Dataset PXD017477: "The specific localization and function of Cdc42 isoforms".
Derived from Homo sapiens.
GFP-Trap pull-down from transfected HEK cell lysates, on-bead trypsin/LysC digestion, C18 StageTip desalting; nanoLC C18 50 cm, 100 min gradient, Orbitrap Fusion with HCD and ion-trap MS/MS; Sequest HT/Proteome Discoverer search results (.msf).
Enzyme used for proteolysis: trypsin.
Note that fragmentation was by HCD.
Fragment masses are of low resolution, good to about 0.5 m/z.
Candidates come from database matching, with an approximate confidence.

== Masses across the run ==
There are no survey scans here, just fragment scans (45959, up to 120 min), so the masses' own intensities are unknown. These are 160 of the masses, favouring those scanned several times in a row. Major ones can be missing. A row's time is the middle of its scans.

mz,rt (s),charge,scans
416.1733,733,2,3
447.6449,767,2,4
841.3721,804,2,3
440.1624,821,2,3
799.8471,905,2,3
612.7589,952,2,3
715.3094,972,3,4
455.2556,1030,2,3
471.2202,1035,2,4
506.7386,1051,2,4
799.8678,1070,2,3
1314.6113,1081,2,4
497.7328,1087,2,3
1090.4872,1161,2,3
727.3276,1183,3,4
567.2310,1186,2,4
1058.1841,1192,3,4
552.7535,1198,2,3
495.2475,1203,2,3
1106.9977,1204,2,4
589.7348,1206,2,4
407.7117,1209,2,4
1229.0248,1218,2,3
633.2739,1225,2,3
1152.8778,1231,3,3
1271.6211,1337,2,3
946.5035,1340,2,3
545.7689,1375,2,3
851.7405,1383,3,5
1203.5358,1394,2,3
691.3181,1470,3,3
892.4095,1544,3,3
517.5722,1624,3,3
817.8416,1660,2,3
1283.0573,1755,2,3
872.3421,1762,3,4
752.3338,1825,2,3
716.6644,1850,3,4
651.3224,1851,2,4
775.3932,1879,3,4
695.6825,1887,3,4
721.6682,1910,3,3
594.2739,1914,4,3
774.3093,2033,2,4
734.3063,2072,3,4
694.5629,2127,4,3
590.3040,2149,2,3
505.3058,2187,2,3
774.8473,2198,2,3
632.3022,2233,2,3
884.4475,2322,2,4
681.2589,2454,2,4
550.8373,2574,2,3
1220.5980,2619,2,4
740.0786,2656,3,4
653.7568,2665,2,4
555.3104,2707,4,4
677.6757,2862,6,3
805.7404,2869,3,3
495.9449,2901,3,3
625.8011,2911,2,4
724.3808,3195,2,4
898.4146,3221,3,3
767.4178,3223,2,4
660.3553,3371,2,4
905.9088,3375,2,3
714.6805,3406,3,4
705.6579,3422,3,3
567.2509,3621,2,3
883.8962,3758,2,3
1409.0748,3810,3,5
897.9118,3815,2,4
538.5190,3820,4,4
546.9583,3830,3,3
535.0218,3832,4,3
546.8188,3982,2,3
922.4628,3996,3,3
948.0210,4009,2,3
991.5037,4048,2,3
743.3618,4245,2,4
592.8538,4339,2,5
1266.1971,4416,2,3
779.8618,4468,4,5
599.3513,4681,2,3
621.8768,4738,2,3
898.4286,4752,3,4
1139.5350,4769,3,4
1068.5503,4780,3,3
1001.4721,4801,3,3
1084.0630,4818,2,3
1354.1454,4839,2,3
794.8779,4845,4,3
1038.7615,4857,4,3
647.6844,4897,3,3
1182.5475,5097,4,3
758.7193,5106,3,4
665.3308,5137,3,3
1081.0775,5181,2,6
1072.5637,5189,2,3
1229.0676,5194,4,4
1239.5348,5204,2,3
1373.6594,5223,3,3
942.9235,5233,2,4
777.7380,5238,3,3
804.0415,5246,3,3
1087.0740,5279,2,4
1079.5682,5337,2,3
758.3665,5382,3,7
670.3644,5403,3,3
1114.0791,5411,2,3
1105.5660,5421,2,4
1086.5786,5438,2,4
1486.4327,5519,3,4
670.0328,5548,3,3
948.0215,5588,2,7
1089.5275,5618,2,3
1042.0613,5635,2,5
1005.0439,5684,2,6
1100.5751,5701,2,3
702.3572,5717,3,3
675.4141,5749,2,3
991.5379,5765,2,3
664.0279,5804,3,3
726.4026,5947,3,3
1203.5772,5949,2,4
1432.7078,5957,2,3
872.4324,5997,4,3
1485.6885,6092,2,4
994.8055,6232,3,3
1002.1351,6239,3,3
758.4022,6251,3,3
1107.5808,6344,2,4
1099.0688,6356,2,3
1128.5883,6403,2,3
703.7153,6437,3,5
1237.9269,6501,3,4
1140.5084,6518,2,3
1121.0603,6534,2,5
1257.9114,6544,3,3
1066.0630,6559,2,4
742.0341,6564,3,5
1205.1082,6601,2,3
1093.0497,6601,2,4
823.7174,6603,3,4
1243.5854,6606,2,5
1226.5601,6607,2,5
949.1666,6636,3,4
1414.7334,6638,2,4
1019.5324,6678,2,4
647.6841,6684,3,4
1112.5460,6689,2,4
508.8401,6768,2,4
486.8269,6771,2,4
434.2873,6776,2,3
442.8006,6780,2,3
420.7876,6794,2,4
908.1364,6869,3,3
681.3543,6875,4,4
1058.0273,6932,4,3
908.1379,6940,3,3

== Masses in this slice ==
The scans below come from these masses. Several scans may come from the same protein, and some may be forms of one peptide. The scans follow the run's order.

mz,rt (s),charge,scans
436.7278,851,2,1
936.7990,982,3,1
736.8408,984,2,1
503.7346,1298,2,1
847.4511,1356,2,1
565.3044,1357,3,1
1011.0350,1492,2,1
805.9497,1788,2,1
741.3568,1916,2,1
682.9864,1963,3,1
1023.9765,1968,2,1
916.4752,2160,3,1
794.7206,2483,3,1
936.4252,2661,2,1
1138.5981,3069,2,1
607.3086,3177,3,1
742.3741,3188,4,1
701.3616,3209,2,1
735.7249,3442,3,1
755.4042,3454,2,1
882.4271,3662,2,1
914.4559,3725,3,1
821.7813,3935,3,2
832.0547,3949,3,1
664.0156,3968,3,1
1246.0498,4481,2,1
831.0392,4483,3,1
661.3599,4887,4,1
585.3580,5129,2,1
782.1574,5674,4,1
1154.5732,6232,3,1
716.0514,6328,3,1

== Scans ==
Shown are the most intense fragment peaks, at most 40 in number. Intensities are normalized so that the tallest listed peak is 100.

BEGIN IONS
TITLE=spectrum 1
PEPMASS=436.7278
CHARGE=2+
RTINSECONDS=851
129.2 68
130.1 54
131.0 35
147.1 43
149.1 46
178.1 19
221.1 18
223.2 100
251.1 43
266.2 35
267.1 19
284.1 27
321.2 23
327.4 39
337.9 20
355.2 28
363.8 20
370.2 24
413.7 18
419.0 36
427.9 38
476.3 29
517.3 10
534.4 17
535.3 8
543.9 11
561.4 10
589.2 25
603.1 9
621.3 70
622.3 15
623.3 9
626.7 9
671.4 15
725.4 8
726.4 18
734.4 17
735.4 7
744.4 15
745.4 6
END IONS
Fragment assignments: y(1)-H2O = 129.2, y(1) = 147.1, y(2)-H2O = 266.2, y(2) = 284.1, b(3)-H2O = 321.2, b(6)++ = 363.8, parent-H2O++ = 427.9, b(4) = 476.3, y(4)-NH3 = 517.3, y(4) = 534.4, b(5) = 589.2, y(5) = 671.4, b(6) = 726.4
Possible identities:
#1 NSHHIHK	99%

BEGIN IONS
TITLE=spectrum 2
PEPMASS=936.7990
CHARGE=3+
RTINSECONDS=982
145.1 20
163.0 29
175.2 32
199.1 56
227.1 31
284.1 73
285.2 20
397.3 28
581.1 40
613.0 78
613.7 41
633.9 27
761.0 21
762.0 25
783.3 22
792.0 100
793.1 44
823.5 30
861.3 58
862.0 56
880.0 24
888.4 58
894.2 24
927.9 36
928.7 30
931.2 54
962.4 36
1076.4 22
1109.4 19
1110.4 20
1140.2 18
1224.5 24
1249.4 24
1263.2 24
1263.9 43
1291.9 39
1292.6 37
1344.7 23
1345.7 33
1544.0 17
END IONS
Fragment assignments: a(2) = 199.1, b(2) = 227.1, y(2) = 284.1, y(3) = 397.3, y(10)++ or b(11)-H2O++ = 633.9, b(22)+++ = 888.4, parent-H2O+++ = 931.2, y(15)++ = 962.4, y(17)++ = 1076.4, y(18)++ = 1140.2, b(21)++ = 1263.2, y(21)++ = 1291.9
Possible identities:
#1 LITSDKVENFHEEHEKNSHHIHK	90%

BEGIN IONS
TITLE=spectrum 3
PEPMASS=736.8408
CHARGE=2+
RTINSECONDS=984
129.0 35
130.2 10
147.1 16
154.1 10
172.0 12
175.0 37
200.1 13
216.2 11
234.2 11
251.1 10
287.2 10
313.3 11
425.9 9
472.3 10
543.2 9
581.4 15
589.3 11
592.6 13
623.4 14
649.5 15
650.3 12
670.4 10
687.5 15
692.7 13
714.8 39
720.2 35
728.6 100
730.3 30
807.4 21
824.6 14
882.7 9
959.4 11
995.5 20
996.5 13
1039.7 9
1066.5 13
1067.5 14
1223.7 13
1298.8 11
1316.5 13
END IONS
Fragment assignments: a(2) = 147.1, b(2) or y(1) = 175.0, a(3) = 234.2, y(2)-H2O = 313.3, y(4)-NH3 = 472.3, y(7)-NH3 = 807.4, y(7) = 824.6, y(9)-NH3 = 995.5, y(9)-NH3 iso1 = 996.5, y(10)-NH3 = 1066.5, y(12) or b(13) = 1298.8
Possible identities:
#1 CASQAGMTAYGTRR	60%
#2 another sequence or form	40%

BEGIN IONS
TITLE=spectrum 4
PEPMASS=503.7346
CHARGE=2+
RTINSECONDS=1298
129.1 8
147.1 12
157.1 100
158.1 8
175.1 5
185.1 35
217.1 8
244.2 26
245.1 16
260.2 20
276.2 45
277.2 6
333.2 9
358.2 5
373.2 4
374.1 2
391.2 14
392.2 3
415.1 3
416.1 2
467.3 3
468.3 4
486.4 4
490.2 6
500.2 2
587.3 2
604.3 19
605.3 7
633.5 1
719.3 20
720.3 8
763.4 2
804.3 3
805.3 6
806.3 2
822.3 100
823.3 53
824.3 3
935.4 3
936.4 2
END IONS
Fragment assignments: a(2) = 157.1, y(1) = 175.1, b(2) = 185.1, a(3) = 260.2, y(2) = 276.2, y(3)-H2O = 373.2, y(3) = 391.2, y(3) iso1 = 392.2, y(8)++ = 468.3, y(4) = 490.2, b(5)-NH3 = 500.2, y(5)-NH3 = 587.3, y(5) = 604.3, y(5) iso1 = 605.3, y(6) = 719.3, y(6) iso1 = 720.3, y(7)-NH3 = 805.3, y(7)-NH3 iso1 = 806.3, y(7) = 822.3, y(7) iso1 = 823.3, y(8) = 935.4, y(8) iso1 = 936.4
Possible identities:
#1 ALCDNVDTR	90%

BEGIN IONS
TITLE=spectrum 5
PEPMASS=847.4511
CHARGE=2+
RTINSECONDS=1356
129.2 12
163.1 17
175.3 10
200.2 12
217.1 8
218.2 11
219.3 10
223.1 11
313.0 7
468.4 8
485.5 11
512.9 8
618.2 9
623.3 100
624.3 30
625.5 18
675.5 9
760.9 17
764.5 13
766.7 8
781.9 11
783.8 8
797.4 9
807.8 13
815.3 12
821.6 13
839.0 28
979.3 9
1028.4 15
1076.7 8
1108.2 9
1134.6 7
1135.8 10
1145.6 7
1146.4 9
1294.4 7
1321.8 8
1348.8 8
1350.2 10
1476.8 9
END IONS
Fragment assignments: y(1)-H2O = 129.2, y(2)-H2O = 200.2, y(2) = 218.2, a(2) = 223.1, y(6) = 618.2, b(6) = 764.5, y(10)-NH3 = 1028.4, b(9) = 1076.7, b(10)-H2O = 1145.6, b(10)-NH3 = 1146.4, b(12) = 1348.8, b(13) = 1476.8
Possible identities:
#1 HIEIRDQALSNAQAK	90%

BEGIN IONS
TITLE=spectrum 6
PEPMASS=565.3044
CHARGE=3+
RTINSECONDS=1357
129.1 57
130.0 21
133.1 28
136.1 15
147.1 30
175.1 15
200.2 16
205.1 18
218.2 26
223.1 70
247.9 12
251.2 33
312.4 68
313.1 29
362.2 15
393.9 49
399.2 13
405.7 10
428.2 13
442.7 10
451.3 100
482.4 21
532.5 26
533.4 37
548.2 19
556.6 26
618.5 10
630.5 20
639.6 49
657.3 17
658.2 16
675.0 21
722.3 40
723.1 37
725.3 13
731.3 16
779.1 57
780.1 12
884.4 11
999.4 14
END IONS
Fragment assignments: y(1)-H2O = 129.1, y(1) = 147.1, y(2) = 218.2, a(2) = 223.1, b(2) = 251.2, b(3)-H2O = 362.2, y(4)-H2O = 399.2, b(8)++ = 482.4, y(6) = 618.5, b(11)-H2O++ = 630.5, b(11)++ = 639.6, b(12)++ = 675.0, y(13)++ = 722.3, y(7) = 731.3, y(14)++ = 779.1
Possible identities:
#1 HIEIRDQALSNAQAK	99%

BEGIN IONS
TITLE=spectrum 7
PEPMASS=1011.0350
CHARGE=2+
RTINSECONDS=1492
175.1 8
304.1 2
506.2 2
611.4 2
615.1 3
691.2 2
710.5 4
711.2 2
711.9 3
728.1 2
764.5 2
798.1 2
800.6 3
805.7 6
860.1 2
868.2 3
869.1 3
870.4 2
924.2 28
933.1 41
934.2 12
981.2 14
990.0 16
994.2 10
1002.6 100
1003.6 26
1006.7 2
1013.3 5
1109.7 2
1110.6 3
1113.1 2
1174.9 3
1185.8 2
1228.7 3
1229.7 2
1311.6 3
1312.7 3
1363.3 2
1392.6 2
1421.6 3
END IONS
Fragment assignments: none made
Possible identities: none found

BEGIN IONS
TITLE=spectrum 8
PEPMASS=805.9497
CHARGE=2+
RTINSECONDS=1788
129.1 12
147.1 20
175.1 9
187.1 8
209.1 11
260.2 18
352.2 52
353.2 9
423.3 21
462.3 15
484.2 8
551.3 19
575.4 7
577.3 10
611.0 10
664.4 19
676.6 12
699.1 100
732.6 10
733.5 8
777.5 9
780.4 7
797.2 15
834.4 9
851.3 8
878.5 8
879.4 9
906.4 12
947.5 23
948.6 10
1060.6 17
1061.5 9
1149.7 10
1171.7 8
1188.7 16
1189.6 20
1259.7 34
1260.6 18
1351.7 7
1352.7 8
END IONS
Fragment assignments: y(1)-H2O = 129.1, y(1) = 147.1, a(2) = 187.1, y(2) = 260.2, b(3) = 352.2, b(3) iso1 = 353.2, b(4) = 423.3, y(4) = 462.3, b(5) = 551.3, b(10)++ = 575.4, y(5) = 577.3, b(11)++ = 611.0, b(6) = 664.4, b(12)++ = 676.6, y(12)++ = 699.1, b(7) = 777.5, parent-H2O++ = 797.2, y(7) = 834.4, a(8) = 878.5, b(8) = 906.4, y(8) = 947.5, y(8) iso1 = 948.6, y(9) = 1060.6, y(9) iso1 = 1061.5, b(10) = 1149.7, y(10)-NH3 = 1171.7, y(10) = 1188.7, y(11) = 1259.7, y(11) iso1 = 1260.6, b(12) = 1351.7
Possible identities:
#1 TLHAQIIEKDAMIK	99%

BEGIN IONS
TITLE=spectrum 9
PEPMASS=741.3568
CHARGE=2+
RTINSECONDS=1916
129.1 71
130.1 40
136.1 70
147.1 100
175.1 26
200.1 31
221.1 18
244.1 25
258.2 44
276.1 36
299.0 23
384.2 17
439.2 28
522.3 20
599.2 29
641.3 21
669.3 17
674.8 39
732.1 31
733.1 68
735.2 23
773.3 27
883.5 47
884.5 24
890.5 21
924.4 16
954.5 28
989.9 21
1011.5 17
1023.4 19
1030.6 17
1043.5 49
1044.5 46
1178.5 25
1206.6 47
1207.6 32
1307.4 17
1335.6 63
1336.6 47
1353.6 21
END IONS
Fragment assignments: y(1)-H2O = 129.1, Y immonium = 136.1, y(1) = 147.1, a(2) = 200.1, y(2)-H2O = 258.2, y(2) = 276.1, b(3) = 384.2, y(3) = 439.2, b(9)++ = 522.3, y(5) = 599.2, b(5) = 641.3, parent-H2O++ = 732.1, b(7) = 883.5, b(7) iso1 = 884.5, b(9) = 1043.5, a(10) = 1178.5, b(10) = 1206.6, b(10) iso1 = 1207.6, b(11) = 1335.6, b(11) iso1 = 1336.6
Possible identities:
#1 NLRQELEGCYEK	90%

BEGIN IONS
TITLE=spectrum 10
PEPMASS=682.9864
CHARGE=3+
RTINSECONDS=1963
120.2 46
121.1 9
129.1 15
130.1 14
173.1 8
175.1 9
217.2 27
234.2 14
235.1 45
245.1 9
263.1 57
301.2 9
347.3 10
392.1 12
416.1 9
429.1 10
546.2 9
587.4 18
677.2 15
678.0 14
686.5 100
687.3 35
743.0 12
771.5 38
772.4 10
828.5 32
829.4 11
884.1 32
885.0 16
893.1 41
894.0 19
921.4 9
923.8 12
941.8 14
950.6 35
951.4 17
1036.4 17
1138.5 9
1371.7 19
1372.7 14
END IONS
Fragment assignments: F immonium = 120.2, y(1)-H2O = 129.1, y(2)-NH3 = 217.2, y(2) = 234.2, a(2) = 235.1, b(2)-H2O = 245.1, b(2) = 263.1, y(3) = 347.3, b(3) = 392.1, b(5)-NH3 = 546.2, y(10)++ = 587.4, y(12)++ = 686.5, y(13)++ = 743.0, y(14)++ = 771.5, y(15)++ = 828.5, y(16)-H2O++ = 884.1, y(16)++ = 893.1, y(8) = 921.4, y(17)++ = 950.6, y(9) = 1036.4, y(12) = 1371.7, y(12) iso1 = 1372.7
Possible identities:
#1 FDENGLPTHDMEGKELSK	99%

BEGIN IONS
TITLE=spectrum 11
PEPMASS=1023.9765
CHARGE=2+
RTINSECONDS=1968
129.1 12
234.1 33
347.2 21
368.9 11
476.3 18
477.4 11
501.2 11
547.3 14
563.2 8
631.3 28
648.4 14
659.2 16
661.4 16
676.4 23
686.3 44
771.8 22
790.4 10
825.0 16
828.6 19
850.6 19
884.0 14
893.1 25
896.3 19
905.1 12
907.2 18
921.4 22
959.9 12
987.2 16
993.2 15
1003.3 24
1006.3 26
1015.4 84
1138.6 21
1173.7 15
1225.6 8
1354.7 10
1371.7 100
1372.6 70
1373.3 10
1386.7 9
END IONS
Same neutral mass as scan 10, in a different charge state and at about the same time. Shared peaks include scan 10's y(2), y(3), y(8), y(12), y(12)++, y(15)++ and y(16)++.
Fragment assignments: y(1)-H2O = 129.1, y(2) = 234.1, y(3) = 347.2, y(4) = 476.3, b(5) = 563.2, a(6) = 648.4, b(6)-NH3 = 659.2, y(6) = 661.4, b(6) = 676.4, y(12)++ = 686.3, y(7) = 790.4, y(15)++ = 828.6, y(16)-H2O++ = 884.0, y(16)++ = 893.1, y(8) = 921.4, parent-H2O++ = 1015.4, y(10) = 1173.7, y(12)-NH3 = 1354.7, y(12) = 1371.7, y(12) iso1 = 1372.6, b(12) = 1386.7
Possible identities:
#1 FDENGLPTHDMEGKELSK	99%

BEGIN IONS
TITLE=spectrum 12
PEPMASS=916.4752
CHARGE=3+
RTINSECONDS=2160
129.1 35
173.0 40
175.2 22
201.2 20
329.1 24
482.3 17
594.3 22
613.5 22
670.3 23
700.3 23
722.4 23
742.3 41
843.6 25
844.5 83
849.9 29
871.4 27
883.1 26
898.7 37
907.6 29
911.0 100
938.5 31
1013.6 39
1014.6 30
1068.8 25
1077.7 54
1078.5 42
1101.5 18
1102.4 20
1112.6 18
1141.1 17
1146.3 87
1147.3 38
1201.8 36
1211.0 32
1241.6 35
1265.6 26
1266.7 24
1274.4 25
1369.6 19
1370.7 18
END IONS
Fragment assignments: a(2) = 173.0, y(1) = 175.2, b(2) = 201.2, b(3) = 329.1, y(4) = 482.3, b(5) = 594.3, y(5) = 613.5, b(6) = 722.4, y(6) = 742.3, y(21)+++ = 849.9, b(15)++ or y(22)+++ = 883.1, y(15)++ = 898.7, y(17)++ = 1013.6, y(18)++ = 1077.7, y(9) = 1112.6, y(19)++ = 1146.3, y(10) = 1241.6, b(11) = 1265.6, b(11) iso1 = 1266.7, y(21)++ = 1274.4, y(11) = 1369.6, y(11) iso1 = 1370.7
Possible identities:
#1 TVQQHQMVNQALKEEIKEMHGLR	99%

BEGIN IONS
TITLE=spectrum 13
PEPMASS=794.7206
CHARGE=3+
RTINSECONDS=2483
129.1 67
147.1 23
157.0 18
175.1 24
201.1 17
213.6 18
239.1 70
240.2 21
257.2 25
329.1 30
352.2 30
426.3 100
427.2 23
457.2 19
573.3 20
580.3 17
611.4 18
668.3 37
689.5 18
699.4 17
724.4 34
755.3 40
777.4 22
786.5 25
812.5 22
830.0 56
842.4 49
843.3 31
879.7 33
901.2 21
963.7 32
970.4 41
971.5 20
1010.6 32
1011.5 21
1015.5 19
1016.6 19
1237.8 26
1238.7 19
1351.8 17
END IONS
Fragment assignments: y(1)-H2O = 157.0, y(1) = 175.1, b(2) = 201.1, y(4)++ = 213.6, y(3) or b(3) = 329.1, y(4) = 426.3, y(4) iso1 = 427.2, b(4) = 457.2, y(6) = 611.4, y(7) = 668.3, b(7) = 724.4, y(8) = 755.3, y(17)++ = 830.0, y(9) = 842.4, y(9) iso1 = 843.3, y(20)++ = 963.7, y(10) = 970.4, y(10) iso1 = 971.5
Possible identities:
#1 SLQQPGLPSQSCSVQSSGGQPPGR	90%

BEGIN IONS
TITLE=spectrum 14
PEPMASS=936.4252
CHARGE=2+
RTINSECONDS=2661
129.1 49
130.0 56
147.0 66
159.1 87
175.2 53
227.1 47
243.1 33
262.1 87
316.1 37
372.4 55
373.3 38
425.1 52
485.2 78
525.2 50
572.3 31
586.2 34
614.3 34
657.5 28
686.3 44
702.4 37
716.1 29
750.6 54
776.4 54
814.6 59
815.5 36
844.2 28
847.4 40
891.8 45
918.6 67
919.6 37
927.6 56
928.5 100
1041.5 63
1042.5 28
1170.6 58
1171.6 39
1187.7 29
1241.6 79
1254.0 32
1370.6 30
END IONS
Fragment assignments: y(1)-H2O = 129.1, y(1) = 147.0, y(2) = 262.1, y(3) = 425.1, y(4) = 572.3, y(9)++ = 586.2, y(5) = 686.3, b(6) = 702.4, y(12)++ = 750.6, y(6) = 814.6, y(6) iso1 = 815.5, parent-H2O++ = 927.6, y(7) = 928.5, y(8) = 1041.5, y(8) iso1 = 1042.5, y(9) = 1170.6, y(9) iso1 = 1171.6, y(10) = 1241.6, y(11) = 1370.6
Possible identities:
#1 WGEEEAELNKNFYDK	99%

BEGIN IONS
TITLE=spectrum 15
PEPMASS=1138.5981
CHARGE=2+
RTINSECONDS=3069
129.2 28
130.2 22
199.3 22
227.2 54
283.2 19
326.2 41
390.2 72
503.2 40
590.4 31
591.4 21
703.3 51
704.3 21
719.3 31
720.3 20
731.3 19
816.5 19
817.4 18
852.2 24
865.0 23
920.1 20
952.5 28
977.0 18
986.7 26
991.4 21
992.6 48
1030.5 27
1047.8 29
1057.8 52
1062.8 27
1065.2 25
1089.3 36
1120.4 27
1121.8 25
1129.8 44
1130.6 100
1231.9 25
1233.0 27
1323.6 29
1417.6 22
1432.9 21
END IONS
Fragment assignments: y(1)-H2O = 129.2, a(2) = 199.3, b(2) = 227.2, b(3) = 326.2, y(3) = 390.2, y(4) = 503.2, y(5) = 590.4, y(6) = 719.3, b(9) = 986.7, parent-H2O++ = 1129.8
Possible identities:
#1 ILVLNGGYRGNEGTLESINEK	90%

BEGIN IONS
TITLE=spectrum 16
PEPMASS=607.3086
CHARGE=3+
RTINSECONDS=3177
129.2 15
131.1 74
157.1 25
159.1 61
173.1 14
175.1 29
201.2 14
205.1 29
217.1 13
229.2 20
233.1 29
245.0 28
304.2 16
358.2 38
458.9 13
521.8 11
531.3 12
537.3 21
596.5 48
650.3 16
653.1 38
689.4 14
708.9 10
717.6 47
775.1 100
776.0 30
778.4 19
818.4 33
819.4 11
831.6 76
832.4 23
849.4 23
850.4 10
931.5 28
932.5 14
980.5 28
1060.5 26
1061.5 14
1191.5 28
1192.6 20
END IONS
Fragment assignments: a(2) = 131.1, y(1)-H2O = 157.1, b(2) = 159.1, y(1) = 175.1, y(8)-H2O++ = 521.8, y(8)++ = 531.3, y(9)++ = 596.5, y(10)++ = 653.1, y(5) = 689.4, y(11)++ = 717.6, y(12)++ = 775.1, y(6) = 818.4, y(6) iso1 = 819.4, y(13)++ = 831.6, y(7) = 931.5, y(7) iso1 = 932.5, y(8) = 1060.5, y(8) iso1 = 1061.5, y(9) = 1191.5, y(9) iso1 = 1192.6
Possible identities:
#1 SALDEIMEIEEEKKR	99%

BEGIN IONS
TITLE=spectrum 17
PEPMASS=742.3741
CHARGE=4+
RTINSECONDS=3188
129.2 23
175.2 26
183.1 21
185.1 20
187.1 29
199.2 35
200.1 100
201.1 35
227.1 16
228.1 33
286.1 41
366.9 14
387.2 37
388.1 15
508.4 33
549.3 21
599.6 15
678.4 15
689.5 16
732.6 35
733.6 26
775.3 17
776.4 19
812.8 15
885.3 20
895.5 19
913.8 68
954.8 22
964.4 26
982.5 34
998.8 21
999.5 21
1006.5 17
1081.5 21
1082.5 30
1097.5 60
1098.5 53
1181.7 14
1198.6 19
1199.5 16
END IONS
Fragment assignments: y(1) = 175.2, a(2) = 200.1, b(2) = 228.1, y(6)++ = 366.9, y(4) = 508.4, y(6) or y(19)+++ = 732.6, y(20)+++ = 775.3, y(21)+++ = 812.8, y(7) = 895.5, y(24)+++ = 913.8, y(8)-H2O = 964.4, y(8) = 982.5, y(9) = 1081.5
Possible identities:
#1 NLSSQLQTGRDLEDEVVVSYSHPHVR selected as M+1	85%
#2 another sequence or form	15%

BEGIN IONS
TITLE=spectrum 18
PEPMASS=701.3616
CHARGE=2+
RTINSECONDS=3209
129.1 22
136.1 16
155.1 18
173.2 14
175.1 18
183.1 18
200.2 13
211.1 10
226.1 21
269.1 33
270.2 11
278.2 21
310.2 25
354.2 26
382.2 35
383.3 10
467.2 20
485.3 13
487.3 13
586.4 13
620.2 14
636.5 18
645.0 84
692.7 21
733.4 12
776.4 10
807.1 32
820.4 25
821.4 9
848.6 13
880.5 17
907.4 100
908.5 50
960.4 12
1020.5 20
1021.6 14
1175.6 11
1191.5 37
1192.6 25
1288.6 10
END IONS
Fragment assignments: y(1) = 175.1, a(2) = 183.1, b(2) = 211.1, y(2) = 278.2, a(4) = 354.2, b(4) = 382.2, b(4) iso1 = 383.3, a(5) = 467.2, y(5) = 620.2, y(12)++ = 645.0, y(6) = 733.4, y(7) = 820.4, y(7) iso1 = 821.4, y(8) = 907.4, y(8) iso1 = 908.5, y(9) = 1020.5, y(9) iso1 = 1021.6, y(11) = 1191.5, y(11) iso1 = 1192.6, y(12) = 1288.6
Possible identities:
#1 LPGNISSLNVECR	90%

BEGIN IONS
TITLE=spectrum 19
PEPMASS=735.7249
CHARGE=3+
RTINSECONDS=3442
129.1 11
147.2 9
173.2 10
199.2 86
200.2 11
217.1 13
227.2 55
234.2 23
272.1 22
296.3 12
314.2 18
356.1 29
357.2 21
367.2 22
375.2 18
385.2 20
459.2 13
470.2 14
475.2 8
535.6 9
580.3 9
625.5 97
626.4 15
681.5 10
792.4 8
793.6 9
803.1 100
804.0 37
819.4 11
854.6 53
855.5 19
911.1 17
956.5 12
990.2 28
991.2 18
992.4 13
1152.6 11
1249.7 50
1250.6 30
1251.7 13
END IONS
Fragment assignments: y(1)-H2O = 129.1, y(1) = 147.2, a(2) = 199.2, y(2)-NH3 = 217.1, b(2) = 227.2, y(2) = 234.2, b(3)-H2O = 296.3, b(3) = 314.2, b(4)-H2O = 367.2, b(4) = 385.2, y(15)+++ = 535.6, y(12)++ or b(12)++ = 625.5, y(15)++ = 803.1, y(8) = 819.4, y(16)++ = 854.6, y(17)++ = 911.1, b(9) or y(9) = 956.5, y(19)++ = 990.2, y(11) = 1152.6, y(12) or b(12) = 1249.7
Possible identities:
#1 LLSALCPEEPPVHSSAQIVSK	90%

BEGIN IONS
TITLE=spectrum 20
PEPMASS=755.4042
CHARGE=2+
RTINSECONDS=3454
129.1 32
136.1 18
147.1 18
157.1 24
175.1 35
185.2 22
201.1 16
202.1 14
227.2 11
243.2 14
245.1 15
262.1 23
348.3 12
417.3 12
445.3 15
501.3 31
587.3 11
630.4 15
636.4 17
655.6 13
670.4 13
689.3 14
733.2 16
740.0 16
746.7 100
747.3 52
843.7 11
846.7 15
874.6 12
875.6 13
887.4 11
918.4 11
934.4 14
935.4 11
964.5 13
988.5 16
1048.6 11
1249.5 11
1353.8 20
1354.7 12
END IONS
Fragment assignments: a(1) = 129.1, y(1)-H2O = 157.1, y(1) = 175.1, b(2)-NH3 = 227.2, y(2)-NH3 = 245.1, y(2) = 262.1, y(5) = 636.4, parent-H2O++ = 746.7, parent-NH3++ = 747.3, b(8) = 874.6, b(9) = 988.5, y(12) = 1353.8, y(12) iso1 = 1354.7
Possible identities:
#1 RSLTSSLENIFSR	90%

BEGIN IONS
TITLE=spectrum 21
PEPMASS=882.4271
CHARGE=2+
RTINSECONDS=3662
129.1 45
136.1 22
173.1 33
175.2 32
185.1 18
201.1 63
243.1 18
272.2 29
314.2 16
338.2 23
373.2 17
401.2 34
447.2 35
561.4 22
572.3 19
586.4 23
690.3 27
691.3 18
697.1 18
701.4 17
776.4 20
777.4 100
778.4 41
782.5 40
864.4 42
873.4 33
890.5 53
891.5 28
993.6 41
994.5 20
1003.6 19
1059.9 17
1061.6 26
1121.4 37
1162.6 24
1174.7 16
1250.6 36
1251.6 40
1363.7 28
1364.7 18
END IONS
Fragment assignments: Y immonium = 136.1, a(2) = 173.1, y(1) = 175.2, b(2) = 201.1, b(3) = 272.2, a(4) = 373.2, b(4) = 401.2, y(8)++ = 561.4, y(4) = 572.3, y(5) = 701.4, y(12)++ = 782.5, y(6) = 864.4, parent-H2O++ = 873.4, y(7) = 993.6, y(7) iso1 = 994.5, y(8) = 1121.4, b(10)-H2O = 1174.7, y(9) = 1250.6, y(10) = 1363.7, y(10) iso1 = 1364.7
Possible identities:
#1 SLAEIEKEYEYSFR	99%

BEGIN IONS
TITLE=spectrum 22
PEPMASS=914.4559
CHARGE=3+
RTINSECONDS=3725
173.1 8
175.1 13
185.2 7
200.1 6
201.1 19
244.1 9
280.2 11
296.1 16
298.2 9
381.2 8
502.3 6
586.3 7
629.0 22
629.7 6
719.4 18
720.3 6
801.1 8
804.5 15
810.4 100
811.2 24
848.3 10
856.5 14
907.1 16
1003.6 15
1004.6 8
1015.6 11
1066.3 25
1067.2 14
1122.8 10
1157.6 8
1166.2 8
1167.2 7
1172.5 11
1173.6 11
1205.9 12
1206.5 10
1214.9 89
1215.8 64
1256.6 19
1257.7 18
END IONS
Fragment assignments: a(2) = 173.1, y(1) = 175.1, y(3)-H2O++ = 200.1, b(2) = 201.1, b(3)-H2O = 296.1, y(8)++ = 502.3, y(11)++ = 629.0, y(6) = 719.4, y(6) iso1 = 720.3, y(14)++ = 801.1, y(22)+++ = 810.4, y(7) = 856.5, y(16)++ = 907.1, y(8) = 1003.6, y(8) iso1 = 1004.6, y(18)++ = 1015.6, y(19)++ = 1066.3, y(20)++ = 1122.8, y(21)++ = 1166.2, y(22)++ = 1214.9, y(11) = 1256.6, y(11) iso1 = 1257.7
Possible identities:
#1 LSIPSLTCNPDKTDGPVFHSNTLER	90%

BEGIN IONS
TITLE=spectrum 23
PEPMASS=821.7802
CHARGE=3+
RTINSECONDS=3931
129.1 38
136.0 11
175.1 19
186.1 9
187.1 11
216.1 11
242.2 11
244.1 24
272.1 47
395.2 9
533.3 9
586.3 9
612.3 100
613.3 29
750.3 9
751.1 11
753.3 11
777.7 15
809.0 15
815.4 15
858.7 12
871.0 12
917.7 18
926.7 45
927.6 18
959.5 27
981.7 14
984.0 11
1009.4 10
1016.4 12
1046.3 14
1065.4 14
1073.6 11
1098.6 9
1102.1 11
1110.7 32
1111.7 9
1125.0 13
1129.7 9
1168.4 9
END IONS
Fragment assignments: y(1)-H2O = 129.1, b(2) = 216.1, y(6) = 612.3, y(6) iso1 = 613.3, y(22)+++ = 750.3, y(17)++ = 871.0, b(18)-H2O++ = 917.7, b(18)++ = 926.7, y(19)++ = 984.0, y(10) = 1009.4, a(11) = 1098.6, y(22)++ = 1125.0, y(23)++ = 1168.4
Possible identities:
#1 KSPLALLAQTCSQIGKPDPPPSSK	90%

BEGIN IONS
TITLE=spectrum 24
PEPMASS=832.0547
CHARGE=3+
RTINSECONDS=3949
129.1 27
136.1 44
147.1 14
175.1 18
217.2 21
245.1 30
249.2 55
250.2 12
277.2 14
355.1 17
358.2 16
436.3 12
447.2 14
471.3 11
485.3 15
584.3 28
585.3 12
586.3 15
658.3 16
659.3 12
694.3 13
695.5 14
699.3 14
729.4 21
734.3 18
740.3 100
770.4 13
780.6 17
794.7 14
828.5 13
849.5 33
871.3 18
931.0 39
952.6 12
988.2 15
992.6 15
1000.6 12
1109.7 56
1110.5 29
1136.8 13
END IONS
Fragment assignments: Y immonium = 136.1, y(1) = 175.1, a(2) = 249.2, b(2) = 277.2, y(8)++ = 436.3, y(4) = 447.2, y(5) = 584.3, y(5) iso1 = 585.3, y(6) = 699.3, y(20)+++ = 740.3, y(7) = 770.4, y(15)++ = 780.6, y(21)+++ = 794.7, y(16)++ = 849.5, y(8) = 871.3, y(17)++ = 931.0, y(9) = 1000.6, y(20)++ = 1109.7
Possible identities:
#1 LYPFIYHAVESCAETADHSGQR	90%

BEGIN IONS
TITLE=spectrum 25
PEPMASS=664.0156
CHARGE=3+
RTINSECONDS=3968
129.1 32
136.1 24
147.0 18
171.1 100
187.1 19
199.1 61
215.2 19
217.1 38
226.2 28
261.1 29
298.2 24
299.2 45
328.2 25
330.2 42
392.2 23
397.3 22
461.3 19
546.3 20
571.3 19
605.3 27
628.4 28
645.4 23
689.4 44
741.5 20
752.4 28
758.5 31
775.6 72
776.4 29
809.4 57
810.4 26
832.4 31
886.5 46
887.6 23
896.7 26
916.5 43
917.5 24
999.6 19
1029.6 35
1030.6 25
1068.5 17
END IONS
Fragment assignments: y(1)-H2O = 129.1, y(1) = 147.0, a(2) = 171.1, y(2)-NH3 = 187.1, b(2) = 199.1, y(3) = 261.1, b(3) = 328.2, y(4) = 392.2, y(11)-NH3++ or y(11)-H2O++ = 546.3, y(6) = 605.3, b(14)-H2O++ = 741.5, y(7) = 752.4, y(15)++ = 775.6, y(8) = 809.4, y(8) iso1 = 810.4, y(16)++ = 832.4, y(17)++ = 896.7, b(10) = 1068.5
Possible identities:
#1 VVELPKTDEGLGFNVMGGK	99%

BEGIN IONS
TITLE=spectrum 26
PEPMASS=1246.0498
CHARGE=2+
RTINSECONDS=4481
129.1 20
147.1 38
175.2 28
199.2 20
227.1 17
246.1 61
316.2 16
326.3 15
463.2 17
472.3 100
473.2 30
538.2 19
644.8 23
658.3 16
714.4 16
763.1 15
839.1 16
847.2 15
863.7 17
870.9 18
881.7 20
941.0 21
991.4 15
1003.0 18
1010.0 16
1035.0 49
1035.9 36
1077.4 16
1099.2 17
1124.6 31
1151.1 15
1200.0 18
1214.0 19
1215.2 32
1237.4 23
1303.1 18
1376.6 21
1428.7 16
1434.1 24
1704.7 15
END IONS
Fragment assignments: y(1)-H2O = 129.1, y(1) = 147.1, y(2) = 246.1, y(4) = 472.3, y(6) = 658.3, a(10) = 991.4, y(19)++ = 1010.0, b(14)-H2O = 1428.7, b(16) = 1704.7
Possible identities:
#1 [+42.0106]-MELGSCLEGGREAAEEEGEPEVK	90%

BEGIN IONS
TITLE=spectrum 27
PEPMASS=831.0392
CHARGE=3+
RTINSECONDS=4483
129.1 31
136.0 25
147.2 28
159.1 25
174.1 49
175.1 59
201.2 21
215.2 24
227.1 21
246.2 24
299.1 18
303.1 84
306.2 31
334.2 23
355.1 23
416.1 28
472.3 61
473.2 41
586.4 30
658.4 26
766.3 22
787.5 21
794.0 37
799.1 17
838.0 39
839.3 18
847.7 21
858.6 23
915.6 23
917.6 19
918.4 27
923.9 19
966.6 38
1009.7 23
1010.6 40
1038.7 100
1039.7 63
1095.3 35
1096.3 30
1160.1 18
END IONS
Same neutral mass as scan 26, in a different charge state and at about the same time. The peaks in common include that scan's y(1), y(2), y(4) and y(6).
Fragment assignments: y(1)-H2O = 129.1, y(1) = 147.2, b(1) = 174.1, y(2) = 246.2, b(2) = 303.1, b(3) = 416.1, y(4) = 472.3, y(6) = 658.4, y(7) = 787.5, y(15)++ = 794.0, y(16)++ = 858.6, b(17)++ = 917.6, y(18)++ = 966.6, b(19)++ = 1010.6, y(20)++ = 1038.7, y(21)++ = 1095.3
Possible identities:
#1 [+42.0106]-MELGSCLEGGREAAEEEGEPEVK	90%

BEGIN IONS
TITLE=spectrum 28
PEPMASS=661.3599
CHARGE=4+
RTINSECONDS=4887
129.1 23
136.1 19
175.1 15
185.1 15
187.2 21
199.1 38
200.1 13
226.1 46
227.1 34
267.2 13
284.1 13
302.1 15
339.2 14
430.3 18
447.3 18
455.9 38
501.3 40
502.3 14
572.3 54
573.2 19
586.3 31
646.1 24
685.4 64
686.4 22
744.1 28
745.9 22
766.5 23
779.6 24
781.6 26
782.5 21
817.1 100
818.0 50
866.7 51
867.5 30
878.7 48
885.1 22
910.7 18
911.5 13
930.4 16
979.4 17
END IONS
Fragment assignments: Y immonium = 136.1, y(1) = 175.1, b(2) = 267.2, y(4) = 430.3, y(9)++ = 455.9, y(5) = 501.3, y(5) iso1 = 502.3, y(6) = 572.3, y(6) iso1 = 573.2, b(5) = 586.3, y(7) = 685.4, y(7) iso1 = 686.4, b(13)++ = 745.9, b(14)++ = 781.6, b(15)++ = 817.1, b(16)++ = 866.7, y(17)-H2O++ = 885.1, y(9) = 910.7, y(9) iso1 = 911.5, y(19)++ or b(18)++ = 979.4
Possible identities:
#1 HEVGYVLGQLQHEAAVPQLAAALAR selected as M+1	85%
#2 another sequence or form	15%

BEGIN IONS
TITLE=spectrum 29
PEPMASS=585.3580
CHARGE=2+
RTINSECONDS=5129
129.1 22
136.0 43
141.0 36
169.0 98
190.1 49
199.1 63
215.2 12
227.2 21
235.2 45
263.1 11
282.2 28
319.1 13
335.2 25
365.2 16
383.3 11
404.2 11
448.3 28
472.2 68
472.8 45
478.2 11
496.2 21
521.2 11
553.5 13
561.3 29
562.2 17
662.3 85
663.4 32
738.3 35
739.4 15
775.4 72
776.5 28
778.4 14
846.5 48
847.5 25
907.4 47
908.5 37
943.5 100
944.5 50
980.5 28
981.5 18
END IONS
Fragment assignments: a(2) = 199.1, b(2) = 227.2, y(3) = 335.2, y(4) = 448.3, y(9)++ = 472.2, y(5) = 561.3, y(6) = 662.3, y(6) iso1 = 663.4, y(7) = 775.4, y(7) iso1 = 776.5, y(8) = 846.5, y(8) iso1 = 847.5, y(9) = 943.5, y(9) iso1 = 944.5
Possible identities:
#1 LLPAITILGCR	90%

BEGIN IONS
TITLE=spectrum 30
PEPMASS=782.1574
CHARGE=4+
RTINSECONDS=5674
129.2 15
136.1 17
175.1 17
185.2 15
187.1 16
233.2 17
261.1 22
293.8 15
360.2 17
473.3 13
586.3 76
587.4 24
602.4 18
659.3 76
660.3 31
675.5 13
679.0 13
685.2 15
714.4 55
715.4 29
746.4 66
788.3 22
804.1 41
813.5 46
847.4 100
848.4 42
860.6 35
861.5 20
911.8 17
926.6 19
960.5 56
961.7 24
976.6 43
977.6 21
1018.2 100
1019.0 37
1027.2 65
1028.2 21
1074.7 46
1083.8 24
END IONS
Fragment assignments: y(1) = 175.1, y(4) = 473.3, y(5) = 602.4, y(6) = 659.3, y(6) iso1 = 660.3, b(6) = 675.5, b(18)+++ = 685.2, y(7) = 746.4, b(7) or b(21)-H2O+++ = 788.3, b(14)++ = 804.1, y(8) = 847.4, y(8) iso1 = 848.4, b(15)++ = 860.6, y(9) = 960.5, y(9) iso1 = 961.7, b(17)++ = 976.6, b(18)-H2O++ = 1018.2, b(18)++ = 1027.2, b(19)-H2O++ = 1074.7, b(19)++ = 1083.8
Possible identities:
#1 NFGVEKIPQSHIQQICETILTSGENLAR	90%

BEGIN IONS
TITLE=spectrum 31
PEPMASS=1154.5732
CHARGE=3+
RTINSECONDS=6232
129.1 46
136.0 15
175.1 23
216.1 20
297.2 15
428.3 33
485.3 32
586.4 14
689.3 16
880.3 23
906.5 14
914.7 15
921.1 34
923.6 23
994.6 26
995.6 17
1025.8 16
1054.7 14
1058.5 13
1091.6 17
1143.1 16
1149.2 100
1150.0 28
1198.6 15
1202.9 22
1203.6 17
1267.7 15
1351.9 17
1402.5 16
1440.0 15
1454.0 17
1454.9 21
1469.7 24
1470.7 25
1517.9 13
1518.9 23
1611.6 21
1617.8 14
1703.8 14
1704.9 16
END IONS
Fragment assignments: y(1) = 175.1, b(4) = 428.3, b(16)++ = 880.3, b(17)-H2O++ = 914.7, y(18)++ = 921.1, b(17)++ = 923.6, y(19)++ = 994.6, b(19)++ = 1025.8, b(10) = 1058.5, y(21)-H2O++ = 1091.6, y(23)++ = 1202.9, y(26)++ = 1351.9, y(27)++ = 1402.5, y(28)++ = 1454.0, y(15) = 1469.7, y(15) iso1 = 1470.7, y(29)++ = 1517.9, y(17) = 1703.8, y(17) iso1 = 1704.9
Possible identities:
#1 KLADQCTGLQGFLVFHSFGGGTGSGFTSLLMER	90%

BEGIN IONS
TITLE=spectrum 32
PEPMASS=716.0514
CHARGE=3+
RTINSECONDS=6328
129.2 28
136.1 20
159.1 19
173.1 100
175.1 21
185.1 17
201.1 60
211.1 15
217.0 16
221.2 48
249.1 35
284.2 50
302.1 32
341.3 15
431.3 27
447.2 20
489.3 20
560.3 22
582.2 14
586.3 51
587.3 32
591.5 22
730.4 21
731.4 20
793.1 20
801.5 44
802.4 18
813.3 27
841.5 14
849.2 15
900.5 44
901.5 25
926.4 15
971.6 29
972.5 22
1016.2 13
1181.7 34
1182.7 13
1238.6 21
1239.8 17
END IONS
Fragment assignments: y(1)-H2O = 129.2, Y immonium = 136.1, a(2) = 173.1, b(2) = 201.1, y(2) = 284.2, b(3) = 302.1, b(4)-H2O = 431.3, y(3) = 447.2, y(4) = 560.3, y(11)++ = 591.5, y(6) = 730.4, y(16)++ = 793.1, y(7) = 801.5, y(7) iso1 = 802.4, b(18)-H2O++ = 841.5, y(8) = 900.5, y(8) iso1 = 901.5, y(9) = 971.6, y(9) iso1 = 972.5, y(11) = 1181.7, y(11) iso1 = 1182.7, y(12) = 1238.6, y(12) iso1 = 1239.8
Possible identities:
#1 SITFLCGDAGPLAVAAVLYHK	90%

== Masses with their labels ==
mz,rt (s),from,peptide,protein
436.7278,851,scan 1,NSHHIHK,WAPL
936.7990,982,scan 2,LITSDKVENFHEEHEKNSHHIHK,WAPL
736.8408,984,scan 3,CASQAGMTAYGTRR (uncertain),"CNN3, if the peptide is right"
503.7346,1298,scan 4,ALCDNVDTR,CARS1
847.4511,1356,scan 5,HIEIRDQALSNAQAK,AMOT
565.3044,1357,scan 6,HIEIRDQALSNAQAK,AMOT
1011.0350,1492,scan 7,unlabelled,-
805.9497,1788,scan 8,TLHAQIIEKDAMIK,AMOT
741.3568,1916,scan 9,NLRQELEGCYEK,AMOT
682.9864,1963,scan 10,FDENGLPTHDMEGKELSK,CARS1
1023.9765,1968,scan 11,FDENGLPTHDMEGKELSK,CARS1
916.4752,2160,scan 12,TVQQHQMVNQALKEEIKEMHGLR,BOLA3
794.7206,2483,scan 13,SLQQPGLPSQSCSVQSSGGQPPGR,CRTC2
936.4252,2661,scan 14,WGEEEAELNKNFYDK,CARS1
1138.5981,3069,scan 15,ILVLNGGYRGNEGTLESINEK,KIN
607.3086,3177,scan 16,SALDEIMEIEEEKKR,KIN
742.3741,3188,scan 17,NLSSQLQTGRDLEDEVVVSYSHPHVR selected as M+1,MDN1
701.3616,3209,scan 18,LPGNISSLNVECR,PARG
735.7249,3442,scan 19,LLSALCPEEPPVHSSAQIVSK,EIF2B3
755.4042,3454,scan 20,RSLTSSLENIFSR,TBC1D4
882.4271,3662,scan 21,SLAEIEKEYEYSFR,MVB12B
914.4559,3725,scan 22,LSIPSLTCNPDKTDGPVFHSNTLER,AMOT
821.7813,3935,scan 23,KSPLALLAQTCSQIGKPDPPPSSK,ZNF703
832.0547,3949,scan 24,LYPFIYHAVESCAETADHSGQR,PARG
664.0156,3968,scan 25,VVELPKTDEGLGFNVMGGK,LIN7A
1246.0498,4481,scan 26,[+42.0106]-MELGSCLEGGREAAEEEGEPEVK,TDP2
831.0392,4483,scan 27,[+42.0106]-MELGSCLEGGREAAEEEGEPEVK,TDP2
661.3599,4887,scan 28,HEVGYVLGQLQHEAAVPQLAAALAR selected as M+1,DOHH
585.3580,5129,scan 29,LLPAITILGCR,GMPPA
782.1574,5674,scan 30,NFGVEKIPQSHIQQICETILTSGENLAR,LANCL1
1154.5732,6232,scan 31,KLADQCTGLQGFLVFHSFGGGTGSGFTSLLMER,TUBA1C (or a close relative)
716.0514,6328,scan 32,SITFLCGDAGPLAVAAVLYHK,LANCL1

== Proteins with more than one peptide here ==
- Scans 1 and 2: 2 peptides of Wings apart-like protein homolog (WAPL, Q7Z5K2). These scans cover residues 163-185 of its 1190 residues.
- Scans 4, 10, 11 and 14: 3 peptides of Cysteine--tRNA ligase, cytoplasmic (CARS1, P49589). These scans cover residues 483-497, 504-512 and 701-718 of its 748 residues.
- Scans 5, 6, 8, 9 and 22: 4 peptides of Angiomotin (AMOT, Q4VCS5). These scans cover residues 447-458, 571-585, 750-763 and 1040-1064 of its 1084 residues.
- Scans 15 and 16: 2 peptides of DNA/RNA-binding protein KIN17 (KIN, O60870). These scans cover residues 259-273 and 343-363 of its 393 residues.
- Scans 18 and 24: 2 peptides of Poly(ADP-ribose) glycohydrolase (PARG, Q86W56). These scans cover residues 386-398 and 952-973 of its 976 residues.
- Scans 30 and 32: 2 peptides of Glutathione S-transferase LANCL1 (LANCL1, O43813). These scans cover residues 103-123 and 168-195 of its 399 residues.